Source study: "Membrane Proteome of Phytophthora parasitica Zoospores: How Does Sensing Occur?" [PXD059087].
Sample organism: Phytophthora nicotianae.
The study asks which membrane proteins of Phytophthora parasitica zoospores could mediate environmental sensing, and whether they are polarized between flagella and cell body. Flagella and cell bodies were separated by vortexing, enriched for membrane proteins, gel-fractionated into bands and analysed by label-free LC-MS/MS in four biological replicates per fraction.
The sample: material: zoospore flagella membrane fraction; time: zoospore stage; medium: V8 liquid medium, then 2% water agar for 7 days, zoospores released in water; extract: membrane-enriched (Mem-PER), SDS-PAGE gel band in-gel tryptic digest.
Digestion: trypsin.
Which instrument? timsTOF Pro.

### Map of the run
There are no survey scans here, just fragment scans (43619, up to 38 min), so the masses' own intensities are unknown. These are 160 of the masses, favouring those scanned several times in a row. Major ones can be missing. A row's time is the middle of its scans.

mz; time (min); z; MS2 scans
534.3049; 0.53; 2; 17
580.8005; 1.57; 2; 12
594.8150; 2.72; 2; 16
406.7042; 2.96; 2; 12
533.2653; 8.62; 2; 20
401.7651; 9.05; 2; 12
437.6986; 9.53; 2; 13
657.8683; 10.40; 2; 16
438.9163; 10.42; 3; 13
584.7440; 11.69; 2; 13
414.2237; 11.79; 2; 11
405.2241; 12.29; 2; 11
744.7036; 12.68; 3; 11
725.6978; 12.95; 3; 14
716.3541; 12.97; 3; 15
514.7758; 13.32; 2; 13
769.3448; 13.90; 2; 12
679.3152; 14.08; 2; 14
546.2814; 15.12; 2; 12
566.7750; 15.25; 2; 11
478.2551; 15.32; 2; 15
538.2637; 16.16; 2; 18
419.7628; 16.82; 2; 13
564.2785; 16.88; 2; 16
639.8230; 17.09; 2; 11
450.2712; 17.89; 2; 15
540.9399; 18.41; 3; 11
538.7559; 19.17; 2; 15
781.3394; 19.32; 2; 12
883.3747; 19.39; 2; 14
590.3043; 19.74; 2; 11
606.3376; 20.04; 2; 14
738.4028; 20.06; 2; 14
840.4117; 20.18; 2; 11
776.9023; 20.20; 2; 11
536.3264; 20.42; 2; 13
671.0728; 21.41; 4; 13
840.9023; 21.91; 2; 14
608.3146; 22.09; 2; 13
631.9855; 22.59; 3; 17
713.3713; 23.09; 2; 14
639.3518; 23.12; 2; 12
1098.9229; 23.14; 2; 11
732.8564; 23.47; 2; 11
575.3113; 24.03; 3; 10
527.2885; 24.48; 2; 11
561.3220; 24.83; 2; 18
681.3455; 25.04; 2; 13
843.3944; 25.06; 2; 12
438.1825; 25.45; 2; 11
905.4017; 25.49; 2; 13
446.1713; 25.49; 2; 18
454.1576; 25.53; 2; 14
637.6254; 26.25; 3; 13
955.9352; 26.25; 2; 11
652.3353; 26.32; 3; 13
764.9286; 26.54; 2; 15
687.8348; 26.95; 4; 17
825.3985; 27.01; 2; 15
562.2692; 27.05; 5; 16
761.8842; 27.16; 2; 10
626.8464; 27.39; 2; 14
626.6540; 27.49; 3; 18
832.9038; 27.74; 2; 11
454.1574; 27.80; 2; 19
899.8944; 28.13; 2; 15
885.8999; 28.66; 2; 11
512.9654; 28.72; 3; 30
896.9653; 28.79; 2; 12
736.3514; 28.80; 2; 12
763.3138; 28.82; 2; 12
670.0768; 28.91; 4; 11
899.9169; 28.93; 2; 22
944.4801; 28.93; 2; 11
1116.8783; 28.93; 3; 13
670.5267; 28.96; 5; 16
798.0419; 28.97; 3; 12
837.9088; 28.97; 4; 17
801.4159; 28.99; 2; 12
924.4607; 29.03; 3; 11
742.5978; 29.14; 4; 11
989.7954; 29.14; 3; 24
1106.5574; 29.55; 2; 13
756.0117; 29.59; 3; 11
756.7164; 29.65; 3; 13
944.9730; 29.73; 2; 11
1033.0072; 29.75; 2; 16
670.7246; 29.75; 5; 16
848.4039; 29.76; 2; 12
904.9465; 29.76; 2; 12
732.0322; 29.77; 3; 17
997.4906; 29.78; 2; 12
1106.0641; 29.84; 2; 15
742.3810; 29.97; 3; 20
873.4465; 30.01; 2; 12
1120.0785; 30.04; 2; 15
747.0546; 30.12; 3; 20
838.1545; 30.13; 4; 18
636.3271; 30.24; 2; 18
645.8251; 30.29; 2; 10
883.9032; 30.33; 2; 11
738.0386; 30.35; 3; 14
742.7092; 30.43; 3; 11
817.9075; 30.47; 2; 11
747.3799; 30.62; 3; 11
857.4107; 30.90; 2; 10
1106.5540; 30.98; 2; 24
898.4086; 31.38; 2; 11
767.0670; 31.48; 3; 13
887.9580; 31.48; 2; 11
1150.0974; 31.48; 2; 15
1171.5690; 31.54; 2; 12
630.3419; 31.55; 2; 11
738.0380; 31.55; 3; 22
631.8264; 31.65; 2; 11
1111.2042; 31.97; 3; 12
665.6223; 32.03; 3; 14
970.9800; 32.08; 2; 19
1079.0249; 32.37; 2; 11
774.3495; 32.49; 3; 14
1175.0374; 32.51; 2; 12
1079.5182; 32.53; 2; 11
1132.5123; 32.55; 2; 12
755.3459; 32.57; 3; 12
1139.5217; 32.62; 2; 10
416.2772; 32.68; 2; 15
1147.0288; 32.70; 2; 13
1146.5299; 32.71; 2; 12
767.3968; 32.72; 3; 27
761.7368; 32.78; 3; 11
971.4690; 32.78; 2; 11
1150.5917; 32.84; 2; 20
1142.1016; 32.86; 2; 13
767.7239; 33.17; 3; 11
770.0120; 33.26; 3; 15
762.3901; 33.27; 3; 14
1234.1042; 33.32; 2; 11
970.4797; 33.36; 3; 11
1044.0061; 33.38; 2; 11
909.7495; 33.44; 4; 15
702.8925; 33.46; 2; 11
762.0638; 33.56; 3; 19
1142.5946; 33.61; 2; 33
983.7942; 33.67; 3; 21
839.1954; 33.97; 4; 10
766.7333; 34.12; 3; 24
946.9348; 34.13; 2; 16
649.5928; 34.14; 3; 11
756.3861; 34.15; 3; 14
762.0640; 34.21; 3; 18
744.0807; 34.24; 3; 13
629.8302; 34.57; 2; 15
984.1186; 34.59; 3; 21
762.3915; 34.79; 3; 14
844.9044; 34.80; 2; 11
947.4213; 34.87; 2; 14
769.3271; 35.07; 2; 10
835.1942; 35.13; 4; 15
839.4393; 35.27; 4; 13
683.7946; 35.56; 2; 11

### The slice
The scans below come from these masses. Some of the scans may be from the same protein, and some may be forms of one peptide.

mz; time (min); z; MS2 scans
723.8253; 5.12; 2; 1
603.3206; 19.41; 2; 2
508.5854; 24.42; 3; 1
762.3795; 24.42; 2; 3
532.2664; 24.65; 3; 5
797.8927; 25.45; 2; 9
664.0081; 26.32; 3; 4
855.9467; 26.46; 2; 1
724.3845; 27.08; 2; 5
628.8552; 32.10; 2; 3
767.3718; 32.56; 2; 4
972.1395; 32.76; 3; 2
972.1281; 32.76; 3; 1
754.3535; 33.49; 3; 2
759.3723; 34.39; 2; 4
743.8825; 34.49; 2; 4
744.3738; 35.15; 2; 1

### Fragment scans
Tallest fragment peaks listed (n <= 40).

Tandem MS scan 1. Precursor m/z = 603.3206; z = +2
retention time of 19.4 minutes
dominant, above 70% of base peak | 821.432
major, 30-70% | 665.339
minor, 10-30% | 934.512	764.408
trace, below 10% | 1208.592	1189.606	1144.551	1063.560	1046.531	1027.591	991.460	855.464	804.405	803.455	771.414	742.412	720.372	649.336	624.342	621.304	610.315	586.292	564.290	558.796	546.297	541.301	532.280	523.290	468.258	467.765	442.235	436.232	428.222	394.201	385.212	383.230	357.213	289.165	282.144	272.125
Leading candidate: AAEIGVTQFNR - 99%
Source protein: Cytochrome c oxidase subunit 5B (AM587_10000593, W2K8H5)
Identified fragments: {"y2": 289.165, "y3": 436.232, "y4": 564.290, "y5": 665.339, "y6": 764.408, "y7": 821.432, "y8": 934.512, "y8++": 467.765, "y9": 1063.560, "y9++": 532.280, "b3": 272.125, "b4": 385.212, "b5": 442.235, "b6": 541.301, "y7-NH3": 804.405, "y9-NH3": 1046.531, "y10-H2O++": 558.796, "b6-H2O": 523.290, "b7-H2O": 624.342, "a4": 357.213}

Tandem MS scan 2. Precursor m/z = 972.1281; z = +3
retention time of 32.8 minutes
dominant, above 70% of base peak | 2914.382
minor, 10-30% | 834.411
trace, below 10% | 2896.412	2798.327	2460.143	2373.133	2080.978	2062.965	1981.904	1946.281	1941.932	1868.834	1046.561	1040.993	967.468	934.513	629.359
Leading candidate: DPLESDENQGNTKDDPILVPSFNDVR - 60%; else another sequence or form - 40%
Source protein: Cytochrome c oxidase subunit 5B (AM587_10000593, W2K8H5), if the peptide is right
Identified fragments: {"y7": 834.411, "y9": 1046.561, "y21": 2373.133, "y22": 2460.143, "b17": 1868.834, "b18": 1981.904, "b19": 2080.978, "b19++": 1040.993, "b19-H2O": 2062.965, "precursor": 2914.382}

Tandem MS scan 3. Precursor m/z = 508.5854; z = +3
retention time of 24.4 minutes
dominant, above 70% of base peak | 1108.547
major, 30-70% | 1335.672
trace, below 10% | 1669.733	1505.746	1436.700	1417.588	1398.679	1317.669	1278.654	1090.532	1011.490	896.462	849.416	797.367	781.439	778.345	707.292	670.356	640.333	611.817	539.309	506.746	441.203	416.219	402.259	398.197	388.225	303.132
Leading candidate: STGGIPDDLEHAVGR - 99%
Source protein: Cytochrome c oxidase subunit 5B (AM587_10000593, W2K8H5)
Identified fragments: {"y5": 539.309, "y7": 781.439, "y8": 896.462, "y9": 1011.490, "y10": 1108.547, "y12": 1278.654, "y13": 1335.672, "b4": 303.132, "b5": 416.219, "y10-H2O": 1090.532, "y13-H2O": 1317.669, "a5": 388.225, "internal IPDD": 441.203}

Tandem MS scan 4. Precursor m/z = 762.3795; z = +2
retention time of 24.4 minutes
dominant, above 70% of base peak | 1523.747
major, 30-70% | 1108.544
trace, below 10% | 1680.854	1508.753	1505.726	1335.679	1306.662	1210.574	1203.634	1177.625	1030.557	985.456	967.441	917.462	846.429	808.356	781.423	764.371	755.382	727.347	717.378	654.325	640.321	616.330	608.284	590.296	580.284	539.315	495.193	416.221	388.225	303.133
Same neutral mass as scan 3, at another charge and at about the same time. The peaks in common include that scan's b4, b5, y5, y7, y10 and y13.
Leading candidate: STGGIPDDLEHAVGR - 65%; else another sequence or form - 35%
Source protein: Cytochrome c oxidase subunit 5B (AM587_10000593, W2K8H5), if the peptide is right
Identified fragments: {"y5": 539.315, "y7": 781.423, "y10": 1108.544, "y13": 1335.679, "b4": 303.133, "b5": 416.221, "b10": 985.456, "y11-H2O": 1203.634, "b10-H2O": 967.441, "a5": 388.225}

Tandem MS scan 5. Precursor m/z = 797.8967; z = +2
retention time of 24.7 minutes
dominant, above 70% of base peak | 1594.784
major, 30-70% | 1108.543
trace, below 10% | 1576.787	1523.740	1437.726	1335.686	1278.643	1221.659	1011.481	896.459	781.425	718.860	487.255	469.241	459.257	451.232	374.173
Compared with scan 3, the neutral mass is about 71.04 Da heavier. Recurring here: that scan's y7, y8, y9, y10, y12 and y13. Shifted by that mass: scan 3's b4 to 374.173 (b5 here), b5 to 487.255 (b6 here).
Leading candidate: ASTGGIPDDLEHAVGR - 99%
Source protein: Cytochrome c oxidase subunit 5B (AM587_10000593, W2K8H5)
Identified fragments: {"y7": 781.425, "y8": 896.459, "y9": 1011.481, "y10": 1108.543, "y12": 1278.643, "y13": 1335.686, "y14++": 718.860, "y15": 1523.740, "b5": 374.173, "b6": 487.255, "b6-H2O": 469.241, "a6": 459.257, "precursor": 1594.784, "internal LEHA": 451.232}

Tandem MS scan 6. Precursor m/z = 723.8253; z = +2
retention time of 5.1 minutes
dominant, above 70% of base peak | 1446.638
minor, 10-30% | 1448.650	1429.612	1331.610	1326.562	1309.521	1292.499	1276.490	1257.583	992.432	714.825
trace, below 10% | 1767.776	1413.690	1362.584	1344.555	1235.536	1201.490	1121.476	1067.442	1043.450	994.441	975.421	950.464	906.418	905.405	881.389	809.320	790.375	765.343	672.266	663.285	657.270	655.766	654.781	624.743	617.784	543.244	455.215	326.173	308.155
Leading candidate: DPLESDENQGNTK - 99%
Source protein: Cytochrome c oxidase subunit 5B (AM587_10000593, W2K8H5)
Identified fragments: {"y7": 790.375, "y8": 905.405, "y9": 992.432, "y10": 1121.476, "y11++": 617.784, "y12": 1331.610, "b3": 326.173, "b4": 455.215, "b6": 657.270, "b10-H2O": 1067.442, "precursor-H2O++": 714.825, "precursor": 1446.638}

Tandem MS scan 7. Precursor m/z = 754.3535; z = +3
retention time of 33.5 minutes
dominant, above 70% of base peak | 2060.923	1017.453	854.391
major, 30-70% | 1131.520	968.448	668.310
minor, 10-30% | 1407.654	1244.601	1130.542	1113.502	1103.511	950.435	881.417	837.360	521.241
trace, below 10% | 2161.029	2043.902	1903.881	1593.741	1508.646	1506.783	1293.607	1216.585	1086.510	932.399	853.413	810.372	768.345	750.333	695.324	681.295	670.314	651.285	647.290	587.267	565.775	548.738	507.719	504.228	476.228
Leading candidate: TVGVSHNDASYLYWFNMEK - 99%
Source protein: Cytochrome c oxidase subunit 5B (AM587_10000593, W2K8H5)
Identified fragments: {"y4": 521.241, "y5": 668.310, "y6": 854.391, "y7": 1017.453, "y8": 1130.542, "y8++": 565.775, "y9": 1293.607, "y17": 2060.923, "b8": 810.372, "b9": 881.417, "b10": 968.448, "b11": 1131.520, "b12": 1244.601, "b13": 1407.654, "b14": 1593.741, "y5-NH3": 651.285, "y6-NH3": 837.360, "y17-NH3": 2043.902, "b10-H2O": 950.435, "b11-H2O": 1113.502, "b13-H2O++": 695.324, "a11": 1103.511}

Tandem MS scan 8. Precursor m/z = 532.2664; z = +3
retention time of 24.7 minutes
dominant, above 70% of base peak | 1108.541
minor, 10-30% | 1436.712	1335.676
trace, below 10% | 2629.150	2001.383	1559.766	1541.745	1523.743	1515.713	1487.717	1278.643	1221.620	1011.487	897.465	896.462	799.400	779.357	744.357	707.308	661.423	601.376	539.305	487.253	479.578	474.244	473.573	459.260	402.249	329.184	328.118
The same neutral mass as scan 5, at another charge and at about the same time. The peaks in common include that scan's b6, y8, y9, y10, y12, y13 and y15.
Leading candidate: ASTGGIPDDLEHAVGR - 99%
Source protein: Cytochrome c oxidase subunit 5B (AM587_10000593, W2K8H5)
Identified fragments: {"y4": 402.249, "y5": 539.305, "y8": 896.462, "y9": 1011.487, "y10": 1108.541, "y11": 1221.620, "y12": 1278.643, "y13": 1335.676, "y14": 1436.712, "y14+++": 479.578, "y15": 1523.743, "b6": 487.253, "a6": 459.260, "internal TGGI": 329.184}

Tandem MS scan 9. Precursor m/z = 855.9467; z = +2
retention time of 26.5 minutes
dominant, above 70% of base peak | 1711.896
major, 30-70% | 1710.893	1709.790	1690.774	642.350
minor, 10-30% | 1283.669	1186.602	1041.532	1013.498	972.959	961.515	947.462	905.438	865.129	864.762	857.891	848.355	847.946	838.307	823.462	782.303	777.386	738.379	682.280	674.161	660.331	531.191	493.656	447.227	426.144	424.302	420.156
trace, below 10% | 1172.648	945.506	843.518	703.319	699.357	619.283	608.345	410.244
Leading candidate: IISNPQIGLDVNQGDK - 75%; else another sequence or form - 25%
Source protein: protein-tyrosine-phosphatase (AM588_10011206, A0A0W8DRF2), if the peptide is right
Identified fragments: {"y4": 447.227, "y6": 660.331, "y11": 1186.602, "y12": 1283.669, "y13++": 699.357, "b8": 823.462, "y10-NH3": 1041.532, "b4-H2O": 410.244}

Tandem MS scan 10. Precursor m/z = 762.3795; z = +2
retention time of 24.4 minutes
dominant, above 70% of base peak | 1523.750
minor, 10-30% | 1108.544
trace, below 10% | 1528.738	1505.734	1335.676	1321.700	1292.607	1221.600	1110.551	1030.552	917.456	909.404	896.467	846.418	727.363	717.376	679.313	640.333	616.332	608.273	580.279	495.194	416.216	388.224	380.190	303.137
Same neutral mass as scan 3, in a different charge state and at about the same time. The peaks in common include scan 3's b4, b5, y8, y10 and y13.
Leading candidate: STGGIPDDLEHAVGR - 85%; else another sequence or form - 15%
Source protein: Cytochrome c oxidase subunit 5B (AM587_10000593, W2K8H5)
Identified fragments: {"y8": 896.467, "y10": 1108.544, "y11": 1221.600, "y13": 1335.676, "b4": 303.137, "b5": 416.216, "b13": 1292.607, "a5": 388.224, "precursor": 1523.750}

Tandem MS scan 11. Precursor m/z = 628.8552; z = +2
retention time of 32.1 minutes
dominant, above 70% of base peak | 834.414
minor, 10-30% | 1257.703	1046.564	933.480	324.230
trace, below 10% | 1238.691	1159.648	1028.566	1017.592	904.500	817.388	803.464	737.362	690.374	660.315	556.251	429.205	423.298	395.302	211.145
Leading candidate: PILVPSFNDVR - 99%
Source protein: Cytochrome c oxidase subunit 5B (AM587_10000593, W2K8H5)
Identified fragments: {"y6": 737.362, "y7": 834.414, "y8": 933.480, "y9": 1046.564, "y10": 1159.648, "b2": 211.145, "b3": 324.230, "b4": 423.298, "y7-NH3": 817.388, "y9-H2O": 1028.566, "a4": 395.302}

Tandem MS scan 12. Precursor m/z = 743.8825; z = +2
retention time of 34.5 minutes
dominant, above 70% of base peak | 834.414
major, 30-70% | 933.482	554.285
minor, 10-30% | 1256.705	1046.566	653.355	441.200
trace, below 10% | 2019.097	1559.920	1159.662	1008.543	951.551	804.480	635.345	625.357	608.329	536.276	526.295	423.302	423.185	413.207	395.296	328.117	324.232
Relative to scan 11, this peptide measures about 230.05 Da heavier. Recurring here: scan 11's y7, y8, y9 and y10. Moved by the same mass: that scan's b2 to 441.200 (b4 here), b3 to 554.285 (b5 here), b4 to 653.355 (b6 here).
Leading candidate: DDPILVPSFNDVR - 90%
Source protein: Cytochrome c oxidase subunit 5B (AM587_10000593, W2K8H5)
Identified fragments: {"y7": 834.414, "y8": 933.482, "y9": 1046.566, "y10": 1159.662, "y11": 1256.705, "b3": 328.117, "b4": 441.200, "b5": 554.285, "b6": 653.355, "b4-H2O": 423.185, "b5-H2O": 536.276, "b6-H2O": 635.345, "a4": 413.207, "a6": 625.357, "internal PIL": 324.232, "internal PILV": 423.302}

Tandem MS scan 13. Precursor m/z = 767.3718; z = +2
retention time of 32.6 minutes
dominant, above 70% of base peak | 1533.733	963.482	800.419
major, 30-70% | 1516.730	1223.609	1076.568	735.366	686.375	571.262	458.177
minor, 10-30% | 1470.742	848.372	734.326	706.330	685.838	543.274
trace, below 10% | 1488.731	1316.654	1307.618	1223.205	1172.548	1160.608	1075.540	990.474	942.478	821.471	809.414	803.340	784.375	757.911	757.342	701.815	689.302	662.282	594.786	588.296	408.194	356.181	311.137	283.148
Leading candidate: YFM(+15.99)LYNPEELAK - 99%
Source protein: Cytochrome c oxidase subunit 5B (AM587_10000593, W2K8H5)
Identified fragments: {"y6": 686.375, "y7": 800.419, "y8": 963.482, "y9": 1076.568, "y10": 1223.609, "y11++": 685.838, "b2": 311.137, "b3": 458.177, "b4": 571.262, "b5": 734.326, "b6": 848.372, "b6-CH4SO": 784.375, "a2": 283.148, "a5": 706.330, "precursor": 1533.733, "internal FM(+15.99)L": 408.194}

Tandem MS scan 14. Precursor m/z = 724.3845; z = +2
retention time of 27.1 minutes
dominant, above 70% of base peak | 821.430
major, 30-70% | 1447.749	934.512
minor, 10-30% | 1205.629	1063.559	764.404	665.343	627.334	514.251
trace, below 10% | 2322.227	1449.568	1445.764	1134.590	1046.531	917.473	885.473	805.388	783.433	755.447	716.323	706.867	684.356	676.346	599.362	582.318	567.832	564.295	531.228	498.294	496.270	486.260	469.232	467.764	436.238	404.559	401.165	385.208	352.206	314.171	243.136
Compared with scan 1, this peptide measures about 242.13 Da heavier. The peaks in common include that scan's y3, y4, y5, y6, y7, y8, y8++ and y9. Moved by the same mass: scan 1's b3 to 514.251 (b5 here), b4 to 627.334 (b6 here), b5 to 684.356 (b7 here), b6 to 783.433 (b8 here).
Leading candidate: LEAAEIGVTQFNR - 99%
Source protein: Cytochrome c oxidase subunit 5B (AM587_10000593, W2K8H5)
Identified fragments: {"y3": 436.238, "y4": 564.295, "y5": 665.343, "y6": 764.404, "y7": 821.430, "y8": 934.512, "y8++": 467.764, "y9": 1063.559, "y10": 1134.590, "y11": 1205.629, "b2": 243.136, "b3": 314.171, "b4": 385.208, "b5": 514.251, "b6": 627.334, "b7": 684.356, "b8": 783.433, "y8-NH3": 917.473, "y9-NH3": 1046.531, "a5": 486.260, "precursor": 1447.749, "internal EAAE": 401.165}

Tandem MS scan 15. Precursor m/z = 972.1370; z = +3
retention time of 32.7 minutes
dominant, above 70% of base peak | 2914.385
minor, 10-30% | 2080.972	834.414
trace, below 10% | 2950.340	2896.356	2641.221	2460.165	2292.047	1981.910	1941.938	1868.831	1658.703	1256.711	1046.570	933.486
Compared with scan 12, the neutral mass is about 1427.64 Da heavier. Recurring here: that scan's y7, y8, y9 and y11. Moved by the same mass: that scan's b4 to 1868.831 (b17 here), b5 to 1981.910 (b18 here), b6 to 2080.972 (b19 here).
Leading candidate: DPLESDENQGNTKDDPILVPSFNDVR - 60%; else another sequence or form - 40%
Source protein: Cytochrome c oxidase subunit 5B (AM587_10000593, W2K8H5), if the peptide is right
Identified fragments: {"y7": 834.414, "y8": 933.486, "y9": 1046.570, "y11": 1256.711, "y22": 2460.165, "b15": 1658.703, "b17": 1868.831, "b18": 1981.910, "b19": 2080.972, "b24": 2641.221, "precursor": 2914.385}

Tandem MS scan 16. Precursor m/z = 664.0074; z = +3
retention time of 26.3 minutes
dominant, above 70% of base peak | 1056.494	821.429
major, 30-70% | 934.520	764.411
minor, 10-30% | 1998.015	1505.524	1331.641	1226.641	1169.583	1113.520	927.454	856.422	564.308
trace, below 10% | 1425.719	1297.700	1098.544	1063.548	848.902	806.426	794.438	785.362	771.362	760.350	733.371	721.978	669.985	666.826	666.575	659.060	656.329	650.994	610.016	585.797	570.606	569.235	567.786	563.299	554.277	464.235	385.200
Against scan 14, this peptide measures about 542.25 Da heavier. Recurring here: scan 14's y6, y7, y8 and y9. Shifted by that mass: scan 14's b3 to 856.422 (b7 here), b4 to 927.454 (b8 here), b5 to 1056.494 (b9 here), b6 to 1169.583 (b10 here).
Leading candidate: ERQELEAAEIGVTQFNR - 90%
Source protein: Cytochrome c oxidase subunit 5B (AM587_10000593, W2K8H5)
Identified fragments: {"y6": 764.411, "y7": 821.429, "y8": 934.520, "y9": 1063.548, "b5": 656.329, "b7": 856.422, "b8": 927.454, "b8++": 464.235, "b9": 1056.494, "b10": 1169.583}

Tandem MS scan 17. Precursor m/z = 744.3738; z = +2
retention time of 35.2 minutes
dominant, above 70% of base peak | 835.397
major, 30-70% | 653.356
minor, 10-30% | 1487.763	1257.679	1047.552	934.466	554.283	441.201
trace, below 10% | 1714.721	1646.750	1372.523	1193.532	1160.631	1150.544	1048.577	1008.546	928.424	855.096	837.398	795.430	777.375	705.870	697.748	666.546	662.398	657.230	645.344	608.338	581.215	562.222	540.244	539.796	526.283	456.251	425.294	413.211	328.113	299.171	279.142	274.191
Against scan 12, the neutral mass is about 0.98 Da heavier. Recurring here: scan 12's b3, b4, b5 and b6. Shifted by that mass: scan 12's y7 to 835.397, y8 to 934.466, y9 to 1047.552, y10 to 1160.631, y11 to 1257.679.
Leading candidate: DDPILVPSFN(+0.98)DVR - 90%
Source protein: Cytochrome c oxidase subunit 5B (AM587_10000593, W2K8H5)
Identified fragments: {"y2": 274.191, "y7": 835.397, "y8": 934.466, "y9": 1047.552, "y10": 1160.631, "y11": 1257.679, "b3": 328.113, "b4": 441.201, "b5": 554.283, "b6": 653.356}

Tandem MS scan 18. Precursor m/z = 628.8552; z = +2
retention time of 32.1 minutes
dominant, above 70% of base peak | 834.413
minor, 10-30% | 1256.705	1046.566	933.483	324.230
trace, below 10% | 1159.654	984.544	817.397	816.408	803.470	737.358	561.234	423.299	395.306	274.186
Same precursor as scan 11 and at about the same time. The peaks in common include scan 11's b3, b4, y6, y7, y8, y9 and y10.
Leading candidate: PILVPSFNDVR - 99%
Source protein: Cytochrome c oxidase subunit 5B (AM587_10000593, W2K8H5)
Identified fragments: {"y2": 274.186, "y6": 737.358, "y7": 834.413, "y8": 933.483, "y9": 1046.566, "y10": 1159.654, "b3": 324.230, "b4": 423.299, "y7-H2O": 816.408, "y7-NH3": 817.397, "a4": 395.306, "precursor": 1256.705, "internal PSFND": 561.234}

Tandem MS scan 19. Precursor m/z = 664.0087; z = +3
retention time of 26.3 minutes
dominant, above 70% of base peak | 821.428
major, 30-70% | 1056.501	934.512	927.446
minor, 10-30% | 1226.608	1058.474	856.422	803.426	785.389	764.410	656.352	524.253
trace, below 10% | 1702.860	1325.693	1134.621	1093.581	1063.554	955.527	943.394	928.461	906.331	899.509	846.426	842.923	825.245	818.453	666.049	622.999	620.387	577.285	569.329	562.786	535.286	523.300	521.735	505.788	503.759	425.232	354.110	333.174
Same precursor as scan 16 and at about the same time. Shared peaks include scan 16's b7, b8, b9, y6, y7, y8 and y9.
Leading candidate: ERQELEAAEIGVTQFNR - 90%
Source protein: Cytochrome c oxidase subunit 5B (AM587_10000593, W2K8H5)
Identified fragments: {"y5++": 333.174, "y6": 764.410, "y7": 821.428, "y8": 934.512, "y9": 1063.554, "b5": 656.352, "b6": 785.389, "b7": 856.422, "b8": 927.446, "b9": 1056.501, "b11": 1226.608, "b12": 1325.693, "y7-H2O": 803.426, "b15-NH3++": 842.923}

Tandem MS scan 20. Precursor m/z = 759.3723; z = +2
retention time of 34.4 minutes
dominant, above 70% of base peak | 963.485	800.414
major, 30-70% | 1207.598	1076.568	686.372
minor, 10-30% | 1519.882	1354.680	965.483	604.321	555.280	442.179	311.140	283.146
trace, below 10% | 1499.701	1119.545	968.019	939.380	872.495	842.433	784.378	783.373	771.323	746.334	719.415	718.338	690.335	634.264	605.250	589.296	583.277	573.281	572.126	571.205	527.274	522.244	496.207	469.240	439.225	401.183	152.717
Against scan 13, this peptide measures about 16.00 Da lighter. Recurring here: that scan's b2, y6, y7, y8 and y9. Shifted by that mass: that scan's b3 to 442.179, b5 to 718.338, y10 to 1207.598.
Leading candidate: YFMLYNPEELAK - 99%
Source protein: Cytochrome c oxidase subunit 5B (AM587_10000593, W2K8H5)
Identified fragments: {"y6": 686.372, "y7": 800.414, "y8": 963.485, "y9": 1076.568, "y10": 1207.598, "y11": 1354.680, "b2": 311.140, "b3": 442.179, "b5": 718.338, "y7-NH3": 783.373, "a2": 283.146, "a5": 690.335}

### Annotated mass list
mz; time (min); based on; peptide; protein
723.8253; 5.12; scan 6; DPLESDENQGNTK; Cytochrome c oxidase subunit 5B (W2K8H5)
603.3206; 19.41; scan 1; AAEIGVTQFNR; Cytochrome c oxidase subunit 5B (W2K8H5)
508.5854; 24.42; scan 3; STGGIPDDLEHAVGR; Cytochrome c oxidase subunit 5B (W2K8H5)
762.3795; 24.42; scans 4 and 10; STGGIPDDLEHAVGR; Cytochrome c oxidase subunit 5B (W2K8H5)
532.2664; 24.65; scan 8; ASTGGIPDDLEHAVGR; Cytochrome c oxidase subunit 5B (W2K8H5)
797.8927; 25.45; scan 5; ASTGGIPDDLEHAVGR; Cytochrome c oxidase subunit 5B (W2K8H5)
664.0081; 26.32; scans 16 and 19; ERQELEAAEIGVTQFNR; Cytochrome c oxidase subunit 5B (W2K8H5)
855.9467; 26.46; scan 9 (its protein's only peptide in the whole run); IISNPQIGLDVNQGDK (uncertain); protein-tyrosine-phosphatase (A0A0W8DRF2), if the peptide is right (rests on one peptide)
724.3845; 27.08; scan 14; LEAAEIGVTQFNR; Cytochrome c oxidase subunit 5B (W2K8H5)
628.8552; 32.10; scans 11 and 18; PILVPSFNDVR; Cytochrome c oxidase subunit 5B (W2K8H5)
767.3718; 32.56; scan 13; YFM(+15.99)LYNPEELAK; Cytochrome c oxidase subunit 5B (W2K8H5)
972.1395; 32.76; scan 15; DPLESDENQGNTKDDPILVPSFNDVR (uncertain); Cytochrome c oxidase subunit 5B (W2K8H5), if the peptide is right
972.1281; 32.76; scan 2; DPLESDENQGNTKDDPILVPSFNDVR (uncertain); Cytochrome c oxidase subunit 5B (W2K8H5), if the peptide is right
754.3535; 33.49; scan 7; TVGVSHNDASYLYWFNMEK; Cytochrome c oxidase subunit 5B (W2K8H5)
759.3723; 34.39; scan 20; YFMLYNPEELAK; Cytochrome c oxidase subunit 5B (W2K8H5)
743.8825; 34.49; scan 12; DDPILVPSFNDVR; Cytochrome c oxidase subunit 5B (W2K8H5)
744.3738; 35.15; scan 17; DDPILVPSFN(+0.98)DVR; Cytochrome c oxidase subunit 5B (W2K8H5)

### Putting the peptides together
- Scans 1, 3, 5, 6, 7, 8, 10, 11, 12, 13, 14, 16, 17, 18, 19 and 20: 10 peptides of Cytochrome c oxidase subunit 5B (AM587_10000593, W2K8H5). These scans cover residues 23-100 and 112-123 of its 133 residues. Scans 2, 4 and 15 may belong here too.